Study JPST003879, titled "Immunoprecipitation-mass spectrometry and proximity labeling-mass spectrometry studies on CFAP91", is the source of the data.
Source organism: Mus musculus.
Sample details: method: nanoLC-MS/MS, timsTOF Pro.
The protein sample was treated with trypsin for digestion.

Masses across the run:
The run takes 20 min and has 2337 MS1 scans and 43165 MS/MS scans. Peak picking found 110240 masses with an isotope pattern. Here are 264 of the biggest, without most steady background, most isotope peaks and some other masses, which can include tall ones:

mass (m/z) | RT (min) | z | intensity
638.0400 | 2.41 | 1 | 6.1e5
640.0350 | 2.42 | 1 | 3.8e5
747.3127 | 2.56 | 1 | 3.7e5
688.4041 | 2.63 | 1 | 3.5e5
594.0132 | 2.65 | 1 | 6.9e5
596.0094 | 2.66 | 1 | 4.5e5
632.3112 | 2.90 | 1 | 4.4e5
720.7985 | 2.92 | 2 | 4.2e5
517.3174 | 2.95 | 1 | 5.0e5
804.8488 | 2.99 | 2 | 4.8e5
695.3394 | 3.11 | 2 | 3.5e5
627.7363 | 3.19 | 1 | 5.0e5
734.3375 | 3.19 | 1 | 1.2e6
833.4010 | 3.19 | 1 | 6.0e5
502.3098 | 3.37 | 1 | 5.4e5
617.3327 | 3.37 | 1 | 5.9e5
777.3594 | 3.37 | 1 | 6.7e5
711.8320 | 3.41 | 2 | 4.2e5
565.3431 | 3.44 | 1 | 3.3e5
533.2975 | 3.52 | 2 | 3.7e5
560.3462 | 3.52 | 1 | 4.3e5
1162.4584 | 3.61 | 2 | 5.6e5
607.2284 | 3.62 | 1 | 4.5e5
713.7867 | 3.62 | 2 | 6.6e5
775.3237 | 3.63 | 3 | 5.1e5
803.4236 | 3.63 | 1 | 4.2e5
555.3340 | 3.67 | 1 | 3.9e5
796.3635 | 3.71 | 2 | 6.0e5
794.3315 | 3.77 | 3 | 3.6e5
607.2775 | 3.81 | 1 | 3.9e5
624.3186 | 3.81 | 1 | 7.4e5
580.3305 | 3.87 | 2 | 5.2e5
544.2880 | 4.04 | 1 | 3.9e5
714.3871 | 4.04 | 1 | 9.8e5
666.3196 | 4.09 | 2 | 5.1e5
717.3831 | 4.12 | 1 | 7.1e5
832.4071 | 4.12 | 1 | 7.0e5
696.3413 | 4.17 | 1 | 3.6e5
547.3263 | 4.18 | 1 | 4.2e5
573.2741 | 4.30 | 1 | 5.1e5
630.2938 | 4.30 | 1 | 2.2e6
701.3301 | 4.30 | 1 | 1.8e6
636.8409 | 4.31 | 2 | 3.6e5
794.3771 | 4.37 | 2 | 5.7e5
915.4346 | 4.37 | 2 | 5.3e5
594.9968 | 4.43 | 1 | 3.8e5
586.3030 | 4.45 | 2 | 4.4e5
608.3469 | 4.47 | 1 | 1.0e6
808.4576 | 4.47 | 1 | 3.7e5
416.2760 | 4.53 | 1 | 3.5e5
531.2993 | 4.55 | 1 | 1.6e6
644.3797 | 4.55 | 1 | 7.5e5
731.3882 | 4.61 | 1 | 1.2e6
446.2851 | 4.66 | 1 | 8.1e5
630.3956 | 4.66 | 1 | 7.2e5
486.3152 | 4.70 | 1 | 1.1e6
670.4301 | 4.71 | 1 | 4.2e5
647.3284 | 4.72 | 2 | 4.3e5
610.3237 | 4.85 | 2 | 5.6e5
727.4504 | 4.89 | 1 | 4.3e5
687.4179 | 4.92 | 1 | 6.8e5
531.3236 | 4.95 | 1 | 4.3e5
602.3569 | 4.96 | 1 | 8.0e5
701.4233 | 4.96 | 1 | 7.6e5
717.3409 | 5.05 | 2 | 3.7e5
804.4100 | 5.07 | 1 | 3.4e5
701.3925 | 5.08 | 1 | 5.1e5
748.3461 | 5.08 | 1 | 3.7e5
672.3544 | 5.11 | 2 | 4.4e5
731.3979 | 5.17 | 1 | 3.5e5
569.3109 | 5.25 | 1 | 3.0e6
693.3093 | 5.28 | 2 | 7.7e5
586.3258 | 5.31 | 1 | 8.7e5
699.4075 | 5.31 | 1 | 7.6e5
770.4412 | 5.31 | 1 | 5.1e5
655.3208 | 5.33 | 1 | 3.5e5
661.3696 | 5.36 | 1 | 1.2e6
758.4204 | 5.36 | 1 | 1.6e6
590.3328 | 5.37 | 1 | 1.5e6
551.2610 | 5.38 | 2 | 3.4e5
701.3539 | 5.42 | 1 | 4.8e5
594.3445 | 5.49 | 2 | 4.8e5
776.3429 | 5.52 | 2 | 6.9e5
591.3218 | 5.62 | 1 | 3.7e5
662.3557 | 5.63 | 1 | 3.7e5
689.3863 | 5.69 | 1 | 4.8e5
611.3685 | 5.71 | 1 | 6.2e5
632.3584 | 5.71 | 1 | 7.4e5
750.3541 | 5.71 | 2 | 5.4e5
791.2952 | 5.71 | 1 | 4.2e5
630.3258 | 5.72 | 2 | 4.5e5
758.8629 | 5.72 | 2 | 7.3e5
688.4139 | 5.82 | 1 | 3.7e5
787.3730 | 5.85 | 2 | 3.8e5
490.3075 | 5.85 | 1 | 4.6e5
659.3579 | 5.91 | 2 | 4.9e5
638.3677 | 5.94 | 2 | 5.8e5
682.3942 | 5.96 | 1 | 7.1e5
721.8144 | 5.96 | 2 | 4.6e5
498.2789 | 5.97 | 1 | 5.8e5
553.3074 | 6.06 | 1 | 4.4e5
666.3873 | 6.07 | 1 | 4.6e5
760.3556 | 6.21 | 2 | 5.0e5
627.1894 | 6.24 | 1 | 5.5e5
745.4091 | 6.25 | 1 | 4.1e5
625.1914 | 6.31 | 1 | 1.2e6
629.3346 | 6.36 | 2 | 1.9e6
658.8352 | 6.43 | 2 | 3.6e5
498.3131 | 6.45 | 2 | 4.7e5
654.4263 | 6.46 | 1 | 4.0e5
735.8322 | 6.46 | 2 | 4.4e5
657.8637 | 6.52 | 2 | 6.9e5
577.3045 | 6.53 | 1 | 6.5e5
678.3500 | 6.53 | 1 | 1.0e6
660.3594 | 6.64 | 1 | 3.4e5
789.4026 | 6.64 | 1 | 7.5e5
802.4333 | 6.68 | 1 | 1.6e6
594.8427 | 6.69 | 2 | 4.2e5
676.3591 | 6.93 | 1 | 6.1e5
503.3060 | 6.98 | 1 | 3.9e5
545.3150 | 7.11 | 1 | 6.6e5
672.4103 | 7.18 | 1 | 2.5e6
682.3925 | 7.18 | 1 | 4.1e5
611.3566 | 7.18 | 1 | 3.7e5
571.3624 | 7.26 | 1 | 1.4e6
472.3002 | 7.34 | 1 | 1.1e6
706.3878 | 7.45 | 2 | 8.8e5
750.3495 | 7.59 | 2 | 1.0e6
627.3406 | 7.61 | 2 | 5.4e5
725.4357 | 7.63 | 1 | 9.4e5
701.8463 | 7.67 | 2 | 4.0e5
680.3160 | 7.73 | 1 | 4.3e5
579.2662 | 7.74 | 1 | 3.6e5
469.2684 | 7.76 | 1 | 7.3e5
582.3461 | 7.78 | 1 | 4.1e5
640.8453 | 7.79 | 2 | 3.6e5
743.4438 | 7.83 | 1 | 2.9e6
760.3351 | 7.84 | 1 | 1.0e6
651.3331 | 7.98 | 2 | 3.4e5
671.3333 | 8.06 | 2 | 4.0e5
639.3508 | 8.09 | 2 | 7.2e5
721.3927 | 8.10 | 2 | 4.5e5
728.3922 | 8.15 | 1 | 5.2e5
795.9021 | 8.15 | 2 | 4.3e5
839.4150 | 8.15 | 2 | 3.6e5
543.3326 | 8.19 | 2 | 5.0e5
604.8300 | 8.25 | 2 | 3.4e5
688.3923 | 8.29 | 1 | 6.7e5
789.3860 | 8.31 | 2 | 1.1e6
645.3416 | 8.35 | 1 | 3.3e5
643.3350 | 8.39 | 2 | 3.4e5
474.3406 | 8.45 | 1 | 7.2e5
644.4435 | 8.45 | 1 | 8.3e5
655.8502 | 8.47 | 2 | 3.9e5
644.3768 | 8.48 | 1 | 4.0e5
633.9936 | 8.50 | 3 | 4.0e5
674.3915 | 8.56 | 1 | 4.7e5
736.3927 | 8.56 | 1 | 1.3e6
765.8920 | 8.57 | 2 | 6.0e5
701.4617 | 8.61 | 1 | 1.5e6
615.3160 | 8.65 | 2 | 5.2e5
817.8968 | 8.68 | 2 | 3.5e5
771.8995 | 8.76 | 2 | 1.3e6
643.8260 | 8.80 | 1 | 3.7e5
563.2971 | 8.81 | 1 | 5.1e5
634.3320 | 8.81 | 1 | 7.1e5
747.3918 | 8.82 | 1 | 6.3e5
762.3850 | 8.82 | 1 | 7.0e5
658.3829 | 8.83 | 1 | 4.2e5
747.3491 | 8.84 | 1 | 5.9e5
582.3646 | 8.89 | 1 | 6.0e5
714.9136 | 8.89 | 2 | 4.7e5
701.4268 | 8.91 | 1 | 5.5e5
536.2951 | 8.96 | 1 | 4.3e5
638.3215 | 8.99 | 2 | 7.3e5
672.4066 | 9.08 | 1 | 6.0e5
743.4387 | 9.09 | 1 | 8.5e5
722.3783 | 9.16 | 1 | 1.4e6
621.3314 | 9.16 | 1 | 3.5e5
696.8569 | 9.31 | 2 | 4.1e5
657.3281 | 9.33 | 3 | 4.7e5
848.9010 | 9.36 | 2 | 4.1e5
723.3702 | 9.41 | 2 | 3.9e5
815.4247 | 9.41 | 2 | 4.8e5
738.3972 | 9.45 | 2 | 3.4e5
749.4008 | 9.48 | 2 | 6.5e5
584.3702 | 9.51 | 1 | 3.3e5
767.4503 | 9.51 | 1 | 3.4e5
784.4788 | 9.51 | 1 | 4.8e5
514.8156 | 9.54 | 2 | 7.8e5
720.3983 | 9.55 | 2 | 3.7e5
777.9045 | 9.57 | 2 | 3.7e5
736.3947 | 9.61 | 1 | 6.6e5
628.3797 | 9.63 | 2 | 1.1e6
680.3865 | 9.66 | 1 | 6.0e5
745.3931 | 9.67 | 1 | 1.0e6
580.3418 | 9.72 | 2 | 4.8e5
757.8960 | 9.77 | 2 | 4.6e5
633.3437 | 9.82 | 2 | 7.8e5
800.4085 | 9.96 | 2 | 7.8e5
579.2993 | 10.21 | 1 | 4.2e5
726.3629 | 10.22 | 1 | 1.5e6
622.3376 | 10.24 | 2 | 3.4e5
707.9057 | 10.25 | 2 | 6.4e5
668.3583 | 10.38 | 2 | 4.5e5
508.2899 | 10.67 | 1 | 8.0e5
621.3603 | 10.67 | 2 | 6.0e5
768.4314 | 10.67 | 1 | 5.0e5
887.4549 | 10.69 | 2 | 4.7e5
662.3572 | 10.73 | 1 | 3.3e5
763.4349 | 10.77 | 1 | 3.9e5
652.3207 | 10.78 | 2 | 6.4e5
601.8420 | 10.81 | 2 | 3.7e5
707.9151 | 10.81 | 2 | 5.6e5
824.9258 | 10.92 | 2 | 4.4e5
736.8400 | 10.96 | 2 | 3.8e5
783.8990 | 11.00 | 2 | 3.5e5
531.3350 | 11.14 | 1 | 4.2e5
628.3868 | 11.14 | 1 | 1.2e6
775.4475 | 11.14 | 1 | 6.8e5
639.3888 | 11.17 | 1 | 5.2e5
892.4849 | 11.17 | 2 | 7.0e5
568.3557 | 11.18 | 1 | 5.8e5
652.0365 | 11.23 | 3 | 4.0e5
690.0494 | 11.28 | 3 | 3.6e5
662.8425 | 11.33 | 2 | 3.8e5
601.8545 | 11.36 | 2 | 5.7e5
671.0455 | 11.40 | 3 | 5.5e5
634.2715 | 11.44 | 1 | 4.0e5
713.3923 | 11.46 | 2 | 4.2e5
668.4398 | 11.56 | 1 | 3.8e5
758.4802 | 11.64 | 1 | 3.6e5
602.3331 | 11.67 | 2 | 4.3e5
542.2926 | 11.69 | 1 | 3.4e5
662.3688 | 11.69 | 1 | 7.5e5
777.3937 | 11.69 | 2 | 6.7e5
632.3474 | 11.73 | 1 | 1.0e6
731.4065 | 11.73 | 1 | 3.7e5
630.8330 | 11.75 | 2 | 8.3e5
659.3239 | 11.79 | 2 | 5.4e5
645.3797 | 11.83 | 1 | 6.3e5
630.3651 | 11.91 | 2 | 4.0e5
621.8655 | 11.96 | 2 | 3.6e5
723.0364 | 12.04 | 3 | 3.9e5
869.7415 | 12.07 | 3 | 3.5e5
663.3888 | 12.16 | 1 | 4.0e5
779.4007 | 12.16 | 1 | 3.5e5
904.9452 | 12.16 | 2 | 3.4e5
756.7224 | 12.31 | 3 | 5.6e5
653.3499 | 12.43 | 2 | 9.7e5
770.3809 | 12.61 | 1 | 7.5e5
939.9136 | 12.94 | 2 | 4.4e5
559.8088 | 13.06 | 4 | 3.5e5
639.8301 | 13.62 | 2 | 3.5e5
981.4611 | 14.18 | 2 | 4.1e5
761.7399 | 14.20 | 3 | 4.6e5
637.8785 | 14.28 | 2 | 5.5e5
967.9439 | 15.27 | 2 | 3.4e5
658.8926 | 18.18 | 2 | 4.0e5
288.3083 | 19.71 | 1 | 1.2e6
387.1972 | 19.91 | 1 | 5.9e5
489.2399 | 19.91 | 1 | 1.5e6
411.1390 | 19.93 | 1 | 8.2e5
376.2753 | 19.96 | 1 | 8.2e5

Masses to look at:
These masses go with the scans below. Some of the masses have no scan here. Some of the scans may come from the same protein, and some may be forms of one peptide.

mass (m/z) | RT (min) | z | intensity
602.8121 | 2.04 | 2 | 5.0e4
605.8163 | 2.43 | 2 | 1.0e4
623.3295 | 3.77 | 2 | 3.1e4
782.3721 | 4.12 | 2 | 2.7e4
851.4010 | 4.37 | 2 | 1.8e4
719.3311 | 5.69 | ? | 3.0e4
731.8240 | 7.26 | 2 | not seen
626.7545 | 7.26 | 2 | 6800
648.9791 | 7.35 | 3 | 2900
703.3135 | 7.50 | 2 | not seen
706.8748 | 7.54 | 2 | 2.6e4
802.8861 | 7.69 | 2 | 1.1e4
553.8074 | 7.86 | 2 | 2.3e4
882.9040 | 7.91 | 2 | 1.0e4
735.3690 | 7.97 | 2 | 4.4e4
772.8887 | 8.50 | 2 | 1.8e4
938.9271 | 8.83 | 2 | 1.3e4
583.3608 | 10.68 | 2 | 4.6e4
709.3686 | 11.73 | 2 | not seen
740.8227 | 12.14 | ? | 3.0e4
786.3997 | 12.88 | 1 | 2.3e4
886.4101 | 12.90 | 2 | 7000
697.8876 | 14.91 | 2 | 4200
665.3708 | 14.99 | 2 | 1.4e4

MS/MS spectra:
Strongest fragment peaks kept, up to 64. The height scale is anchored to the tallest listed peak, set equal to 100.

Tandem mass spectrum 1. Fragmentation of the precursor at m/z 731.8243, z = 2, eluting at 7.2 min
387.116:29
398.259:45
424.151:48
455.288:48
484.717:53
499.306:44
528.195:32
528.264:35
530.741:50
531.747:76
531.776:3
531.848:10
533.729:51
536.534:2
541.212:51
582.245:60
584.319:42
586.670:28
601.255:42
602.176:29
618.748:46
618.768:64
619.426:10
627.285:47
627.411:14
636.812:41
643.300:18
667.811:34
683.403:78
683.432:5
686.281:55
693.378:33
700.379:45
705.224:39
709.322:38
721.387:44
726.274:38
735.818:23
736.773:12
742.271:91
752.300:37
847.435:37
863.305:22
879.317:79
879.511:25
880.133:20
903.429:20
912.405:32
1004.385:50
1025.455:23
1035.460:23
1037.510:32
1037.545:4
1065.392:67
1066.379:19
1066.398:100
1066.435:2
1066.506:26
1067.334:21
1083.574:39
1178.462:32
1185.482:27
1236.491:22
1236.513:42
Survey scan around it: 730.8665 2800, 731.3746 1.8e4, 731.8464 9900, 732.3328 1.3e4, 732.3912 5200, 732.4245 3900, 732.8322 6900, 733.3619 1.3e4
Leading candidate: [Carbamidomethyl]-AVGIWHC[Carbamidomethyl]GSC[Carbamidomethyl]MK
Estimated probability: 0.45
From: Large ribosomal subunit protein eL43 (Rpl37a, P61514), if the peptide is right
Peak labels: 582.25 (y5) | 742.27 (y6) | 879.32 (y7) | 1065.39 (y8) | 584.32 (b5) | 721.39 (b6) | 1025.46 (b9) | 1185.48 (b10) | 693.38 (a6)

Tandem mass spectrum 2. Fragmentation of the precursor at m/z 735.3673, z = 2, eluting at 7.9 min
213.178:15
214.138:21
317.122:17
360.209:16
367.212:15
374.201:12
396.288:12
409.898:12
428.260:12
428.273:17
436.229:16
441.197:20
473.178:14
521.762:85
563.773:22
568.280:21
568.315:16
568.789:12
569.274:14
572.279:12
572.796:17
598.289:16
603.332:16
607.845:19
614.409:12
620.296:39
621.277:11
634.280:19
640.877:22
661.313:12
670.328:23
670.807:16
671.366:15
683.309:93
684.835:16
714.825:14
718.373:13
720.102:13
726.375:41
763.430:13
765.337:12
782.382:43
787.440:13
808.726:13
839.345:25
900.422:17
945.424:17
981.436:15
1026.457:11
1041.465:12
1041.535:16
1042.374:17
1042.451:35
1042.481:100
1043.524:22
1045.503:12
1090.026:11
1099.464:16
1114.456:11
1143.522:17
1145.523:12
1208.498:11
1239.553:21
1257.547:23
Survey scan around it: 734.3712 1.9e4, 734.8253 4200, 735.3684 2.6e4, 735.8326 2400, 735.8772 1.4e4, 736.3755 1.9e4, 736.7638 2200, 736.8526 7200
Leading candidate: LVNTPYVD[Carbamidomethyl]NSYK
Estimated probability: 0.15
Alternative assignments: LVNTPYVDNSYK[Carbamidomethyl], 0.10
Localization is not certain.
From: Serine beta-lactamase-like protein LACTB, mitochondrial (Lactb, Q9EP89), if the peptide is right
Peak labels (top candidate): 683.31 (y5) | 782.38 (y6) | 945.42 (y7) | 1042.48 (y8) | 1143.52 (y9) | 572.28 (y9^2) | 428.26 (b4) | 787.44 (b7) | 765.34 (y6-NH3) | 1239.55 (y10-H2O) | 620.30 (y10-H2O^2) | 670.33 (y11-NH3^2) | 726.38 (p-H2O^2)

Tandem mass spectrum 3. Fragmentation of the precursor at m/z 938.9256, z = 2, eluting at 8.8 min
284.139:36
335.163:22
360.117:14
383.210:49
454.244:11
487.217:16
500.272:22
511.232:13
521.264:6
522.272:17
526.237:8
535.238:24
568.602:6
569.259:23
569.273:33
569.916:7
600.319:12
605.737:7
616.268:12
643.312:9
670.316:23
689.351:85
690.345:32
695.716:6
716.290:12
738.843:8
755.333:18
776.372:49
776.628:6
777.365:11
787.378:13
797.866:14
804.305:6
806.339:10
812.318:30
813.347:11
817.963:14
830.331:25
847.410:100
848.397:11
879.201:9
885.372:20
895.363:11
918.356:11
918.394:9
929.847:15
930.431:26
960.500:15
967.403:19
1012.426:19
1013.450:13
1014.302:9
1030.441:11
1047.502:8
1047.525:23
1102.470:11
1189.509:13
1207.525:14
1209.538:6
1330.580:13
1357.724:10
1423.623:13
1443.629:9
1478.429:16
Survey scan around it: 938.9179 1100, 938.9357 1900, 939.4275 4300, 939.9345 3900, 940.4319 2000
Leading candidate: [Carbamidomethyl]-PEVADTC[Carbamidomethyl]SLASPASVC[Carbamidomethyl]R
Estimated probability: 0.60
Alternative assignments: PE[Carbamidomethyl]VADTC[Carbamidomethyl]SLASPASVC[Carbamidomethyl]R, 0.05
Localization is not certain.
From: Leukotriene A-4 hydrolase (Lta4h, P24527), if the peptide is right
Peak labels (top candidate): 689.35 (y6) | 776.37 (y7) | 847.41 (y8) | 960.50 (y9) | 1047.53 (y10) | 1423.62 (y13) | 569.26 (b5) | 670.32 (b6) | 830.33 (b7) | 1030.44 (b9) | 1443.63 (b14) | 738.84 (y14-H2O^2) | 812.32 (b7-H2O) | 1012.43 (b9-H2O) | 930.43 (p-NH3^2)

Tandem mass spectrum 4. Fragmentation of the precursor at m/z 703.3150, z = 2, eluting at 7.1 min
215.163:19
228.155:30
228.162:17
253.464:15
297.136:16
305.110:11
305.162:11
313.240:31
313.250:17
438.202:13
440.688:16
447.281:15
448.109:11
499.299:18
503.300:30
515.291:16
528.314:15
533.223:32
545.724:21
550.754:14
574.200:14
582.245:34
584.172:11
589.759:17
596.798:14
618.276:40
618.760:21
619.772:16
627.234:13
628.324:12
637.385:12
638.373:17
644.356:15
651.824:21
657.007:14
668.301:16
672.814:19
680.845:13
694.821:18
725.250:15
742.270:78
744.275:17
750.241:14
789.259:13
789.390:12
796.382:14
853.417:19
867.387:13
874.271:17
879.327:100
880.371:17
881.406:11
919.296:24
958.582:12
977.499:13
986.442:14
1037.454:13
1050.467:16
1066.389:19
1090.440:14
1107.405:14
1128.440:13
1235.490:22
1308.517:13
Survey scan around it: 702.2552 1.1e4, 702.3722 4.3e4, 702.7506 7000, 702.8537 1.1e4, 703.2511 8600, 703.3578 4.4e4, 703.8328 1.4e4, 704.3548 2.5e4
Leading candidate: AVGIWHC[Carbamidomethyl]GSC[Carbamidomethyl]MK
Estimated probability: 0.99
From: Large ribosomal subunit protein eL43 (Rpl37a, P61514)
Peak labels: 582.25 (y5) | 742.27 (y6) | 879.33 (y7) | 589.76 (y9^2) | 1235.49 (y10) | 881.41 (b8) | 725.25 (y6-NH3) | 853.42 (a8)

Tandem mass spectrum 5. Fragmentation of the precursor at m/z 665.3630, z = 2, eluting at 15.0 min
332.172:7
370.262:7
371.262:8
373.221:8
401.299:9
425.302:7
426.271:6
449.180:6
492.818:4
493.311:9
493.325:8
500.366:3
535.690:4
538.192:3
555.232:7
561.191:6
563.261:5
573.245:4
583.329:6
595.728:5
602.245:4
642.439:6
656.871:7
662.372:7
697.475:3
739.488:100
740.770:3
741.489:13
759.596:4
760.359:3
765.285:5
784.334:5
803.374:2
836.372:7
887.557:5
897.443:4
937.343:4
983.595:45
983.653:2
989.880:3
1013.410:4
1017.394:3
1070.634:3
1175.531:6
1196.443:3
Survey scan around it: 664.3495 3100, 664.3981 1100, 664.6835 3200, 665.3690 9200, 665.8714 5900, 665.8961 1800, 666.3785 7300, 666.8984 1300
Leading candidate: DSGSPFPAAVILR
Estimated probability: 0.90
From: Lymphokine-activated killer T-cell-originated protein kinase (Pbk, Q9JJ78)
Peak labels: 642.44 (y6) | 739.49 (y7) | 983.60 (y9) | 1070.63 (y10)

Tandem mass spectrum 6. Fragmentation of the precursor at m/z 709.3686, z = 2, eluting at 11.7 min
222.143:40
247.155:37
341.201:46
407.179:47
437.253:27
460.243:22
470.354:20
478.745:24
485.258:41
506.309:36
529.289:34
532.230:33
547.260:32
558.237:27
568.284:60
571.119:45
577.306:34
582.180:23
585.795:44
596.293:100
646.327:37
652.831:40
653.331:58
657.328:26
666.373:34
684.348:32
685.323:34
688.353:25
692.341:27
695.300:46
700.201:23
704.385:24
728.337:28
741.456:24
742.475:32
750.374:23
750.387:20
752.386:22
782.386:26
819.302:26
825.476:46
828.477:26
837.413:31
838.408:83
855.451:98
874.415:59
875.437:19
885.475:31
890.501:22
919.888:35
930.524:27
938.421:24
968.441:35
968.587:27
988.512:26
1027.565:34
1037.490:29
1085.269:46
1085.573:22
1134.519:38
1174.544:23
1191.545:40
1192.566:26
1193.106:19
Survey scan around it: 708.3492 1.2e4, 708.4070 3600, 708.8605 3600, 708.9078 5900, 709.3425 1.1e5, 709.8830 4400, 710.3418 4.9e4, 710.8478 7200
Leading candidate: ILGPAESDEFLAR
Estimated probability: 0.90
From: E3 ubiquitin-protein ligase UBR4 (Ubr4, A2AN08)
Peak labels: 506.31 (y4) | 750.37 (y6) | 837.41 (y7) | 1037.49 (y9) | 1191.55 (y11) | 596.29 (y11^2) | 652.83 (y12^2) | 1174.54 (y11-NH3) | 653.33 (y12^2 13C)

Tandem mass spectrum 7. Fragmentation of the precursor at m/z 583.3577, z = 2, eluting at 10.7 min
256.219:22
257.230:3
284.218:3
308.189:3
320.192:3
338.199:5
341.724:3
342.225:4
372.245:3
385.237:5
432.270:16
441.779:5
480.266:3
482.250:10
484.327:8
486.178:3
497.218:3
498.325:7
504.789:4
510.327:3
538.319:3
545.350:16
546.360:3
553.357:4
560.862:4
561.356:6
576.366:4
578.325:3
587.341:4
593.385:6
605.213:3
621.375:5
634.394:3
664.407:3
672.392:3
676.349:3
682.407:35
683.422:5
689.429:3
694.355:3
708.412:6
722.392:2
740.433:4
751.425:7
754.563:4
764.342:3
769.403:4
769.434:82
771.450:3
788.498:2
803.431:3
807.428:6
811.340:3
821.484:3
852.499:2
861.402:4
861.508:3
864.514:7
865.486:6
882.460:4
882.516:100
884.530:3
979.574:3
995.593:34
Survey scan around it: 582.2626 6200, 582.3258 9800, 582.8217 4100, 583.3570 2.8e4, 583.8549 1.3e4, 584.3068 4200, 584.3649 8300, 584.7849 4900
Leading candidate: [Carbamidomethyl]-LLISHLSGIR
Estimated probability: 0.85
From: Serine beta-lactamase-like protein LACTB, mitochondrial (Lactb, Q9EP89)
Peak labels: 545.35 (y5) | 682.41 (y6) | 769.43 (y7) | 882.52 (y8) | 995.59 (y9) | 621.38 (b5) | 821.48 (b7) | 751.43 (y7-H2O) | 864.51 (y8-H2O) | 865.49 (y8-NH3)

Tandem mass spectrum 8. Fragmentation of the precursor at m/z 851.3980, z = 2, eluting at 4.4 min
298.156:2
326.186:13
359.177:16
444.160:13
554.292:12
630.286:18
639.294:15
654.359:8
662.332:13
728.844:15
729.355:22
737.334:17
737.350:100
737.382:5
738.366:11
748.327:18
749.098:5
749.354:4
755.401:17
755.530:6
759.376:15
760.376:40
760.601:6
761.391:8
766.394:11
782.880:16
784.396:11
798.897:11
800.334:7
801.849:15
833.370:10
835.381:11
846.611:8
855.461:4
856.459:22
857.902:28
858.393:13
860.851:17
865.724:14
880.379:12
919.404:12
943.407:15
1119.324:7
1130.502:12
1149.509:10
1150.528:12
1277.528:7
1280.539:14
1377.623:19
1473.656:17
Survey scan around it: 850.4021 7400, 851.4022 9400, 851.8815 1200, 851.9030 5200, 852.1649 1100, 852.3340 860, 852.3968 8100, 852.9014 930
Leading candidate: VEPVETQC[Carbamidomethyl]PSSQANR
Estimated probability: 0.90
From: Heat shock factor protein 5 (Hsf5, Q5ND04)
Peak labels: 662.33 (y6) | 759.38 (y7) | 919.40 (y8) | 1277.53 (y11) | 1473.66 (y13) | 737.33 (y13^2) | 801.85 (y14^2) | 554.29 (b5) | 943.41 (b8) | 1130.50 (y10-H2O) | 630.29 (y11-H2O^2)

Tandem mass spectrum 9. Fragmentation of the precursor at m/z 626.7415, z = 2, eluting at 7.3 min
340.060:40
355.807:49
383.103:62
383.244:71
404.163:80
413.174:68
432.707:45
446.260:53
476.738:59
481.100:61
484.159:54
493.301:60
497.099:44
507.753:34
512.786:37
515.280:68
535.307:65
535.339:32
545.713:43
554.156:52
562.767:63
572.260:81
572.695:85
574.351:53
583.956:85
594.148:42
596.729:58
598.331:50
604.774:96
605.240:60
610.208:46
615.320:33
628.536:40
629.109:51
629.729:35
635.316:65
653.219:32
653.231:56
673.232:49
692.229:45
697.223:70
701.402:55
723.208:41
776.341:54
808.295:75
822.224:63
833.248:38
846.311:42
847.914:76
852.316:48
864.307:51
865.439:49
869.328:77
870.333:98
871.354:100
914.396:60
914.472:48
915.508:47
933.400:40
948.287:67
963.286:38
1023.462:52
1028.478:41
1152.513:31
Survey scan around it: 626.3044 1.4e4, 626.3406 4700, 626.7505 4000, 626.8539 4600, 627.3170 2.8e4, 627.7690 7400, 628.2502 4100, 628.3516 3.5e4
Leading candidate: not identified

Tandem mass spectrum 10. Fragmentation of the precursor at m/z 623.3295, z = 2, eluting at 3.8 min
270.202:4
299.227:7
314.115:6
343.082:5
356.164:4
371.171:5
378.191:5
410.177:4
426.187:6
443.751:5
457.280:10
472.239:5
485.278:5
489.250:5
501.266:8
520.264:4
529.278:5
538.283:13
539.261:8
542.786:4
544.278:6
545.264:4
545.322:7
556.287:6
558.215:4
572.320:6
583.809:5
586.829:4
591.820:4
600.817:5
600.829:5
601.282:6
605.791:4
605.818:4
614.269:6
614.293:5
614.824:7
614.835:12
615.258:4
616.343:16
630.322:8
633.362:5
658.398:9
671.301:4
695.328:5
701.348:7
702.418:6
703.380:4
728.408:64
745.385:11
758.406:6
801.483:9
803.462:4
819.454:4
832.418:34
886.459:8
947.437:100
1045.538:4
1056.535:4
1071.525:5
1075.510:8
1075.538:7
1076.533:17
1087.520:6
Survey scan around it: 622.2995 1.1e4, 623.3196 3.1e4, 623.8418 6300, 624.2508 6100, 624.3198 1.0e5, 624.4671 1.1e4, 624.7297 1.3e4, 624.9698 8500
Leading candidate: [Carbamidomethyl]-LKDSEAELQR
Estimated probability: 0.80
From: Septin-7 (Septin7, O55131), if the peptide is right
Peak labels: 616.34 (y5) | 745.39 (y6) | 832.42 (y7) | 947.44 (y8) | 1075.54 (y9) | 538.28 (y9^2) | 501.27 (b4) | 701.35 (b6) | 472.24 (b8^2) | 1071.53 (b9) | 614.82 (p-NH3^2)

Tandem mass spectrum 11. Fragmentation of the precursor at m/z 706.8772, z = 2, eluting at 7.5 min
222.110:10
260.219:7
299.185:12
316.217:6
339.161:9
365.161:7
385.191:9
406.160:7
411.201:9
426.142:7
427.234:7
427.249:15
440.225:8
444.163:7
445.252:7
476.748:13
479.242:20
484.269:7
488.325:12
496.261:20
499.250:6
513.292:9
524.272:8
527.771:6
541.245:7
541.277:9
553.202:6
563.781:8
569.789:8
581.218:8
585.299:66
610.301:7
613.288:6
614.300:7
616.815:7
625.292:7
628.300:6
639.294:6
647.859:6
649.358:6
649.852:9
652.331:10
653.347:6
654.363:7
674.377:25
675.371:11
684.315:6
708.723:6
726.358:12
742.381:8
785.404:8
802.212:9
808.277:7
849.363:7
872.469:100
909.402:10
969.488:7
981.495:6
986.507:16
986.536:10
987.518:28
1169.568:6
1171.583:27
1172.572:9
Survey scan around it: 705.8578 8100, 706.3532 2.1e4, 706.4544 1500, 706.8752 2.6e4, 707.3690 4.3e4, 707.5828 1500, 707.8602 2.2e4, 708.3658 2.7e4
Leading candidate: none found

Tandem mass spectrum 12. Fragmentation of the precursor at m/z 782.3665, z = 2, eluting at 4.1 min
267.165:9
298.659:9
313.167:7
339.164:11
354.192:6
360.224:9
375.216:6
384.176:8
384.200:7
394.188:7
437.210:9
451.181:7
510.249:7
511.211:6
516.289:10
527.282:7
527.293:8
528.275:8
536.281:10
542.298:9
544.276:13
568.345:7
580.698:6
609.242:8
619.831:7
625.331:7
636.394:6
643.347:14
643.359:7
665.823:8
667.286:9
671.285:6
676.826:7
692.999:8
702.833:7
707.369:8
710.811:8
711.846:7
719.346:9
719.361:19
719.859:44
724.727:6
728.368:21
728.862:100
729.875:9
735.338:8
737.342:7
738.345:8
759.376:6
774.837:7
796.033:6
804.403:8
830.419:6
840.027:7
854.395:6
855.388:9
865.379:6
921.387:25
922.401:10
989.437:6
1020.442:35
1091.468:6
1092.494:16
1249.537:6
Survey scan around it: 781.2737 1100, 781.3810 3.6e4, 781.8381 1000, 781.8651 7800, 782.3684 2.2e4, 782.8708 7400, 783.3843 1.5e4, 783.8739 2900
Leading candidate: AAATSAAVGESADSEAR
Estimated probability: 0.60
From: Pantothenate kinase 2, mitochondrial (Pank2, Q7M753), if the peptide is right
Peak labels: 735.34 (y7) | 921.39 (y9) | 1020.44 (y10) | 544.28 (b7) | 643.35 (b8) | 667.29 (y14-NH3^2) | 702.83 (y15-NH3^2) | 738.35 (y16-NH3^2) | 625.33 (b8-H2O)

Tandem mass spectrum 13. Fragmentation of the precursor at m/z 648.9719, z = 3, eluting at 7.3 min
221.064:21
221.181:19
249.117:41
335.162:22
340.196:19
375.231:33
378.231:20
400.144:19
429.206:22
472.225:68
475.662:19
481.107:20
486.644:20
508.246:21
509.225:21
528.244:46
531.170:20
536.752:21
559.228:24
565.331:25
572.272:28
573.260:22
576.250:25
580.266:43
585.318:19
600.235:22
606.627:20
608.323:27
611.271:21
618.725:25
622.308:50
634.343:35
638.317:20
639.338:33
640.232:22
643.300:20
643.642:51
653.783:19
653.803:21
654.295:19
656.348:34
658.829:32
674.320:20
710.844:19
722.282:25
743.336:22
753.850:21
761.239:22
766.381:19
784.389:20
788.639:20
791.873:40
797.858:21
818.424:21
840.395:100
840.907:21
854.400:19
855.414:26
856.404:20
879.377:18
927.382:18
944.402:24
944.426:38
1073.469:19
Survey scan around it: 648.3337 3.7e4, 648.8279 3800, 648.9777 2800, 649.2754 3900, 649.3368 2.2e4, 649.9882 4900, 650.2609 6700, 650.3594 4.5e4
Leading candidate: QHPYLFSQC[Carbamidomethyl]QAIHC[Carbamidomethyl]R
Estimated probability: 0.99
From: Leukotriene A-4 hydrolase (Lta4h, P24527)
Peak labels: 784.39 (y6) | 944.43 (y7) | 536.75 (y8^2) | 580.27 (y9^2) | 653.78 (y10^2) | 791.87 (y12^2) | 840.40 (y13^2) | 639.34 (b5) | 927.38 (y7-NH3) | 509.23 (b4-NH3) | 622.31 (b5-NH3) | 855.41 (b7-H2O) | 856.40 (b7-NH3) | 643.30 (p-NH3^3)

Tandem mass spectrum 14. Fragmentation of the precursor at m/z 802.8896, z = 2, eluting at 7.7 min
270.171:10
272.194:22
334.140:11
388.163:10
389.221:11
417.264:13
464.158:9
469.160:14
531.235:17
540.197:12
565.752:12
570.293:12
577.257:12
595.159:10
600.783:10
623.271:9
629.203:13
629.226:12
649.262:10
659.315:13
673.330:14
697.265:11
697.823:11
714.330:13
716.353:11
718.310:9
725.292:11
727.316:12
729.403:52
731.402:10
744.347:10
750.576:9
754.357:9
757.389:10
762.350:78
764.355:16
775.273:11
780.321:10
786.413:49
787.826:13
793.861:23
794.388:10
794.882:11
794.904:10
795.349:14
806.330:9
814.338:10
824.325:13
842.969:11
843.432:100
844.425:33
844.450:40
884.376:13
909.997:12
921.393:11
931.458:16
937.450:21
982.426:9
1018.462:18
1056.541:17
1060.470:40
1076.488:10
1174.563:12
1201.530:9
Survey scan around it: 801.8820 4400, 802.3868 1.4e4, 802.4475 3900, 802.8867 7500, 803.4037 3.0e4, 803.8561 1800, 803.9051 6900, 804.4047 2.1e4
Leading candidate: SSITC[Carbamidomethyl]NVGGPTNLER
Estimated probability: 0.85
From: Glycosylphosphatidylinositol anchored molecule like 2 (Gml2, G5E8L7)
Peak labels: 729.40 (y6) | 786.41 (y7) | 843.43 (y8) | 1056.54 (y10) | 659.32 (y12^2) | 762.35 (b7) | 744.35 (b7-H2O) | 794.39 (p-NH3^2)

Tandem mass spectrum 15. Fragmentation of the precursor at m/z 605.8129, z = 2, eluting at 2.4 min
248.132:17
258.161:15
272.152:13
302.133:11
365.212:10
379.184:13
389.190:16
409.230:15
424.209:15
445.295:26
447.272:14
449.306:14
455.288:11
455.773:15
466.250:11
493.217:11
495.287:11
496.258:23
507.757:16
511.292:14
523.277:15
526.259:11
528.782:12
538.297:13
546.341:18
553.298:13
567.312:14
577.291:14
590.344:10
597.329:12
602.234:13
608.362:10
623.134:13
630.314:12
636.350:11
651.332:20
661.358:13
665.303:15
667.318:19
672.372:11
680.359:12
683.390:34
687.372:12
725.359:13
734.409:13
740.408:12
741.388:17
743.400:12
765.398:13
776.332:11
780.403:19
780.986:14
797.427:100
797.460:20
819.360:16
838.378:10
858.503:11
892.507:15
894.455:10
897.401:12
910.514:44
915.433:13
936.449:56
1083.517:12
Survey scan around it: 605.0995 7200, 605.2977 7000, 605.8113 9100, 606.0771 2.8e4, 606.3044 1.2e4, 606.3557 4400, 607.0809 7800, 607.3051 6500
Leading candidate: DGQLGGHTAVQK
Estimated probability: 0.99
From: Serine protease inhibitor A3A (Serpina3a, Q6P4P1)
Peak labels: 683.39 (y6) | 740.41 (y7) | 797.43 (y8) | 910.51 (y9) | 665.30 (b7) | 936.45 (b10) | 780.40 (y8-NH3) | 892.51 (y9-H2O)

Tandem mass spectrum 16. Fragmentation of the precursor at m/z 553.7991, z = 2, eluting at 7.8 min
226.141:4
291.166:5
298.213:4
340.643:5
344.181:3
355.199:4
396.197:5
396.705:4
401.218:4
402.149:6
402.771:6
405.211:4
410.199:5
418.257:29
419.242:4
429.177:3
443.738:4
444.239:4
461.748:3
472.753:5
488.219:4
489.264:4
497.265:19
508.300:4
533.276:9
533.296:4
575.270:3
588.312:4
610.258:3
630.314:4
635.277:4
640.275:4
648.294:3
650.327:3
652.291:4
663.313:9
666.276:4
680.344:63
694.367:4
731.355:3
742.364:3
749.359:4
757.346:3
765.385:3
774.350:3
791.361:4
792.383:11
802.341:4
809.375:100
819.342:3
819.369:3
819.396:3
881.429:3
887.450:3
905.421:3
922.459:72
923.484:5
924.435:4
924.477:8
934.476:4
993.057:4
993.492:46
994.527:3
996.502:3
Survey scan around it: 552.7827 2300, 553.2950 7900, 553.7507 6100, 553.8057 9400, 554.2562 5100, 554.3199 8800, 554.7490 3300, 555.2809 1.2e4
Leading candidate: IALEFDKDR
Estimated probability: 0.99
From: Serine beta-lactamase-like protein LACTB, mitochondrial (Lactb, Q9EP89)
Peak labels: 533.28 (y4) | 680.34 (y5) | 809.38 (y6) | 922.46 (y7) | 993.49 (y8) | 298.21 (b3) | 401.22 (y3-NH3) | 663.31 (y5-NH3) | 791.36 (y6-H2O) | 905.42 (y7-NH3)

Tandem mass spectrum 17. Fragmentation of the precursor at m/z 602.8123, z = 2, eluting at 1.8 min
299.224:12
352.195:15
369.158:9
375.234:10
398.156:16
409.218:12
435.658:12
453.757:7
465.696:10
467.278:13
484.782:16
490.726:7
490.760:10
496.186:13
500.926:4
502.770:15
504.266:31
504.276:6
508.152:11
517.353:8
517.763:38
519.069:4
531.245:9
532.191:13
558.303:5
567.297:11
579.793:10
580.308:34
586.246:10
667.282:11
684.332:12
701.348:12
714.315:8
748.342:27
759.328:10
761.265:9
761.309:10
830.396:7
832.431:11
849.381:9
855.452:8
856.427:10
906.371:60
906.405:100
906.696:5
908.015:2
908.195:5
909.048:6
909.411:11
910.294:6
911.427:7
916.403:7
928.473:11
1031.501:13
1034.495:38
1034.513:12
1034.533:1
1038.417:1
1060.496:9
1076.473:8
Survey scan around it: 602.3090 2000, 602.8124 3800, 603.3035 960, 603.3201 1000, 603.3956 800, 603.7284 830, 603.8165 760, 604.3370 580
Leading candidate: unknown

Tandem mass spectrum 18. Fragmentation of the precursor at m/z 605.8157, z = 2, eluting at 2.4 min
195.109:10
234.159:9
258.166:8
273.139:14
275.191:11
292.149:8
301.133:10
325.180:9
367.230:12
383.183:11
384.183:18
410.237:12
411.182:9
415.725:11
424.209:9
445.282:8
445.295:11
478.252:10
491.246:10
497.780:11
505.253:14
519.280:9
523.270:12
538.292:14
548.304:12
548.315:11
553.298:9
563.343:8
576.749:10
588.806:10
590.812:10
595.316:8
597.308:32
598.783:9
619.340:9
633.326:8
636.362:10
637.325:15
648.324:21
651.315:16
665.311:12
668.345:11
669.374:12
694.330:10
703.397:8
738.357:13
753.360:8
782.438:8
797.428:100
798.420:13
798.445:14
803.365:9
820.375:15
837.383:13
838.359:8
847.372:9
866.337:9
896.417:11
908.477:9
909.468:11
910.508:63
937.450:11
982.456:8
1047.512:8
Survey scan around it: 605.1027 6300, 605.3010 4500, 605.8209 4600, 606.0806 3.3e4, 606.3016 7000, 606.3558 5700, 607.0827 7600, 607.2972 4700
The same precursor as scan 15 and at about the same time. The peaks in common include scan 15's b7, y8 and y9.
Leading candidate: DGQLGGHTAVQK
Estimated probability: 0.99
From: Serine protease inhibitor A3A (Serpina3a, Q6P4P1)
Peak labels: 445.28 (y4) | 797.43 (y8) | 910.51 (y9) | 548.30 (y11^2) | 665.31 (b7) | 837.38 (b9) | 820.38 (b9-NH3) | 1047.51 (b11-NH3) | 597.31 (p-NH3^2)

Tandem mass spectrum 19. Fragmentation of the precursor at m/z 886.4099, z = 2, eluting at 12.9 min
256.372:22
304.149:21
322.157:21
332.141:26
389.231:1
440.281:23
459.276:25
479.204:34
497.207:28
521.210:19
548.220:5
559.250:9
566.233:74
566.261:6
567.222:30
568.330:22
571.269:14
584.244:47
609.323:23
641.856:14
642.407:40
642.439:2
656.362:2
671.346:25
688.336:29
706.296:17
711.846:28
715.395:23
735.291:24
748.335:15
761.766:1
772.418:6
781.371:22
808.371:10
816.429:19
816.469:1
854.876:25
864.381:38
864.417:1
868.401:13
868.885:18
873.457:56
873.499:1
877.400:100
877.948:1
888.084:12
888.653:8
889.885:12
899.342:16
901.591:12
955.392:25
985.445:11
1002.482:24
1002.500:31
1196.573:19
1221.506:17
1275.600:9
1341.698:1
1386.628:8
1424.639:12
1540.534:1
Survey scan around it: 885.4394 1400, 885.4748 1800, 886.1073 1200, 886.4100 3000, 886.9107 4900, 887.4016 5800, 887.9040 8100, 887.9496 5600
Leading candidate: [Carbamidomethyl]-EYFSWEGTFQHVGK
Estimated probability: 0.70
From: Elongation factor 1-gamma (Eef1g, Q9D8N0), if the peptide is right
Peak labels: 568.33 (y5) | 715.40 (y6) | 816.43 (y7) | 873.46 (y8) | 1002.50 (y9) | 1275.60 (y11) | 711.85 (y12^2) | 497.21 (b3) | 584.24 (b4) | 899.34 (b6) | 566.23 (b4-H2O) | 877.40 (p-H2O^2)

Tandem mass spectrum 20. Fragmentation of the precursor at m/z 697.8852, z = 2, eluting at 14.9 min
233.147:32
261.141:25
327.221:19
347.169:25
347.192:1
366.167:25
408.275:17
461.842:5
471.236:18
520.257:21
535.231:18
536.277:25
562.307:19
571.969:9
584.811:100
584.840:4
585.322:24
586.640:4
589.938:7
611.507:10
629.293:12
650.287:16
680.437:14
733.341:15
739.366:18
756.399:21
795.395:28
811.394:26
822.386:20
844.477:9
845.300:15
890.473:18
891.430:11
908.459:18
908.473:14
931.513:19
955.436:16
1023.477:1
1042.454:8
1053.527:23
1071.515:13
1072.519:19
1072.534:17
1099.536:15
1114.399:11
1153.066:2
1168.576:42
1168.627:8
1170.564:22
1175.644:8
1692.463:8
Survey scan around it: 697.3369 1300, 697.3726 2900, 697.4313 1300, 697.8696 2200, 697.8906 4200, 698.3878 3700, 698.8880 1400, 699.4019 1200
Leading candidate: IIPYLSFGEVEK
Estimated probability: 0.70
From: E3 ubiquitin-protein ligase UBR4 (Ubr4, A2AN08), if the peptide is right
Peak labels: 795.40 (y7) | 908.47 (y8) | 1071.52 (y9) | 536.28 (y9^2) | 1168.58 (y10) | 890.47 (y8-H2O) | 891.43 (y8-NH3) | 1053.53 (y9-H2O)

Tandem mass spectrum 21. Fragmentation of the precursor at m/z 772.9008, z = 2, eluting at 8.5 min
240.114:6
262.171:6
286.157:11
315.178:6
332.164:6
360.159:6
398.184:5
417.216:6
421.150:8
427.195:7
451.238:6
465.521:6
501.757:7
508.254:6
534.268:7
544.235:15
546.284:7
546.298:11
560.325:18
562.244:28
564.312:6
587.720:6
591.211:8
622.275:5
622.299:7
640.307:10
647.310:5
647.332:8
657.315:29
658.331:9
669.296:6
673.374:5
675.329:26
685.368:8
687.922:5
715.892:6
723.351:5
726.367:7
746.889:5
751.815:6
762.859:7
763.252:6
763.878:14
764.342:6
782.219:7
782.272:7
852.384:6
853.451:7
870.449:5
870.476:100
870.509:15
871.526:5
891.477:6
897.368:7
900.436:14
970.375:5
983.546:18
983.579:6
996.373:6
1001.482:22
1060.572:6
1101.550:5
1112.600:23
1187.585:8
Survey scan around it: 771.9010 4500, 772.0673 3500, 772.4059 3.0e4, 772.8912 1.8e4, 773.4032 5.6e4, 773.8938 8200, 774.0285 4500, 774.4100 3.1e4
Leading candidate: TTTEELPAAAQAVSR
Estimated probability: 0.90
From: Centrosomal protein 20 (Cep20, Q9CZS3)
Peak labels: 560.33 (y5) | 983.58 (y10) | 562.24 (b5) | 675.33 (b6) | 685.37 (y7-NH3) | 544.24 (b5-H2O) | 657.32 (b6-H2O) | 647.33 (a6)

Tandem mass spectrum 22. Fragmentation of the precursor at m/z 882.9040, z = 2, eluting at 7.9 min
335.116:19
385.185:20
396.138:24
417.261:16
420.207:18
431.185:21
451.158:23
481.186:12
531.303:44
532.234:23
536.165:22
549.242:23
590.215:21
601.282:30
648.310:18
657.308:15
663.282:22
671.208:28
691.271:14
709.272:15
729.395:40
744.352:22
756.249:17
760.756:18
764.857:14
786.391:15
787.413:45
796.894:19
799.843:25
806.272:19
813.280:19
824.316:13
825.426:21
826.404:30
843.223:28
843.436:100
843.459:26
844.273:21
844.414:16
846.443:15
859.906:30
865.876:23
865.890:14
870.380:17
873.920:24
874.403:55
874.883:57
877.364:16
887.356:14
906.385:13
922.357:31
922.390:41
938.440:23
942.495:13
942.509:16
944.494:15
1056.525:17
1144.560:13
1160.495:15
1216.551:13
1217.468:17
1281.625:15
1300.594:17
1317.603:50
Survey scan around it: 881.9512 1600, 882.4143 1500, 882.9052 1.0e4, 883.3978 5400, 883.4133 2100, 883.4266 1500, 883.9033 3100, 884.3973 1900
Compared with scan 14, this peptide measures about 160.03 Da heavier. The peaks in common include that scan's y6, y8 and y10. Shifted by that mass: that scan's b7 to 922.39 (b8 here).
Leading candidate: C[Carbamidomethyl]SSITC[Carbamidomethyl]NVGGPTNLER
Estimated probability: 0.55
From: Glycosylphosphatidylinositol anchored molecule like 2 (Gml2, G5E8L7), if the peptide is right
Peak labels: 729.40 (y6) | 843.44 (y8) | 942.50 (y9) | 1056.53 (y10) | 1216.55 (y11) | 1317.60 (y12) | 549.24 (b5) | 709.27 (b6) | 922.39 (b8) | 825.43 (y8-H2O) | 826.40 (y8-NH3) | 1300.59 (y12-NH3) | 806.27 (b7-NH3) | 874.40 (p-NH3^2)

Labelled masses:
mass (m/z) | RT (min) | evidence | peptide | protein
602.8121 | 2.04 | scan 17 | unknown | -
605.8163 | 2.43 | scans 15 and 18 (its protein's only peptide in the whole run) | DGQLGGHTAVQK | Serpina3a (rests on one peptide)
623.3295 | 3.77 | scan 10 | [Carbamidomethyl]-LKDSEAELQR (uncertain) | Septin7, if the peptide is right
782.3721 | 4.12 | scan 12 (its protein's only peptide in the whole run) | AAATSAAVGESADSEAR (uncertain) | Pank2, if the peptide is right (rests on one peptide)
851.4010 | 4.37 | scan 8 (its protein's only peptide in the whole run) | VEPVETQC[Carbamidomethyl]PSSQANR | Hsf5 (rests on one peptide)
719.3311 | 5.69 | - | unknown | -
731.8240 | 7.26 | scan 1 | [Carbamidomethyl]-AVGIWHC[Carbamidomethyl]GSC[Carbamidomethyl]MK (only a guess) | Rpl37a, if the peptide is right
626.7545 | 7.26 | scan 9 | unknown | -
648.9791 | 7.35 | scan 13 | QHPYLFSQC[Carbamidomethyl]QAIHC[Carbamidomethyl]R | Lta4h
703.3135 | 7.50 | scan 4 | AVGIWHC[Carbamidomethyl]GSC[Carbamidomethyl]MK | Rpl37a
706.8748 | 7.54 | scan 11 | unknown | -
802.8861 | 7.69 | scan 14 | SSITC[Carbamidomethyl]NVGGPTNLER | Gml2
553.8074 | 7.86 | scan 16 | IALEFDKDR | Lactb
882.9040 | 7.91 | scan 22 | C[Carbamidomethyl]SSITC[Carbamidomethyl]NVGGPTNLER (uncertain) | Gml2, if the peptide is right
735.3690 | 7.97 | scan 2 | LVNTPYVD[Carbamidomethyl]NSYK (only a guess) | Lactb, if the peptide is right
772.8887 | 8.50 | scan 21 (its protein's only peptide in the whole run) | TTTEELPAAAQAVSR | Cep20 (rests on one peptide)
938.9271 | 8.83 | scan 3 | [Carbamidomethyl]-PEVADTC[Carbamidomethyl]SLASPASVC[Carbamidomethyl]R (uncertain) | Lta4h, if the peptide is right
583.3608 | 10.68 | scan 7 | [Carbamidomethyl]-LLISHLSGIR | Lactb
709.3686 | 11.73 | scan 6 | ILGPAESDEFLAR | Ubr4
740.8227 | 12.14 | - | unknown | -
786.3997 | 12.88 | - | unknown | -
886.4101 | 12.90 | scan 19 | [Carbamidomethyl]-EYFSWEGTFQHVGK (uncertain) | Eef1g, if the peptide is right
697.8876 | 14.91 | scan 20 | IIPYLSFGEVEK (uncertain) | Ubr4, if the peptide is right
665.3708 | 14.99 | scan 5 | DSGSPFPAAVILR | Pbk

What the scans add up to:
- Scans 7 and 16: 2 peptides of Serine beta-lactamase-like protein LACTB, mitochondrial (Lactb, Q9EP89). These scans cover residues 210-219 and 541-549 of its 551 residues. Scan 2 may belong here too.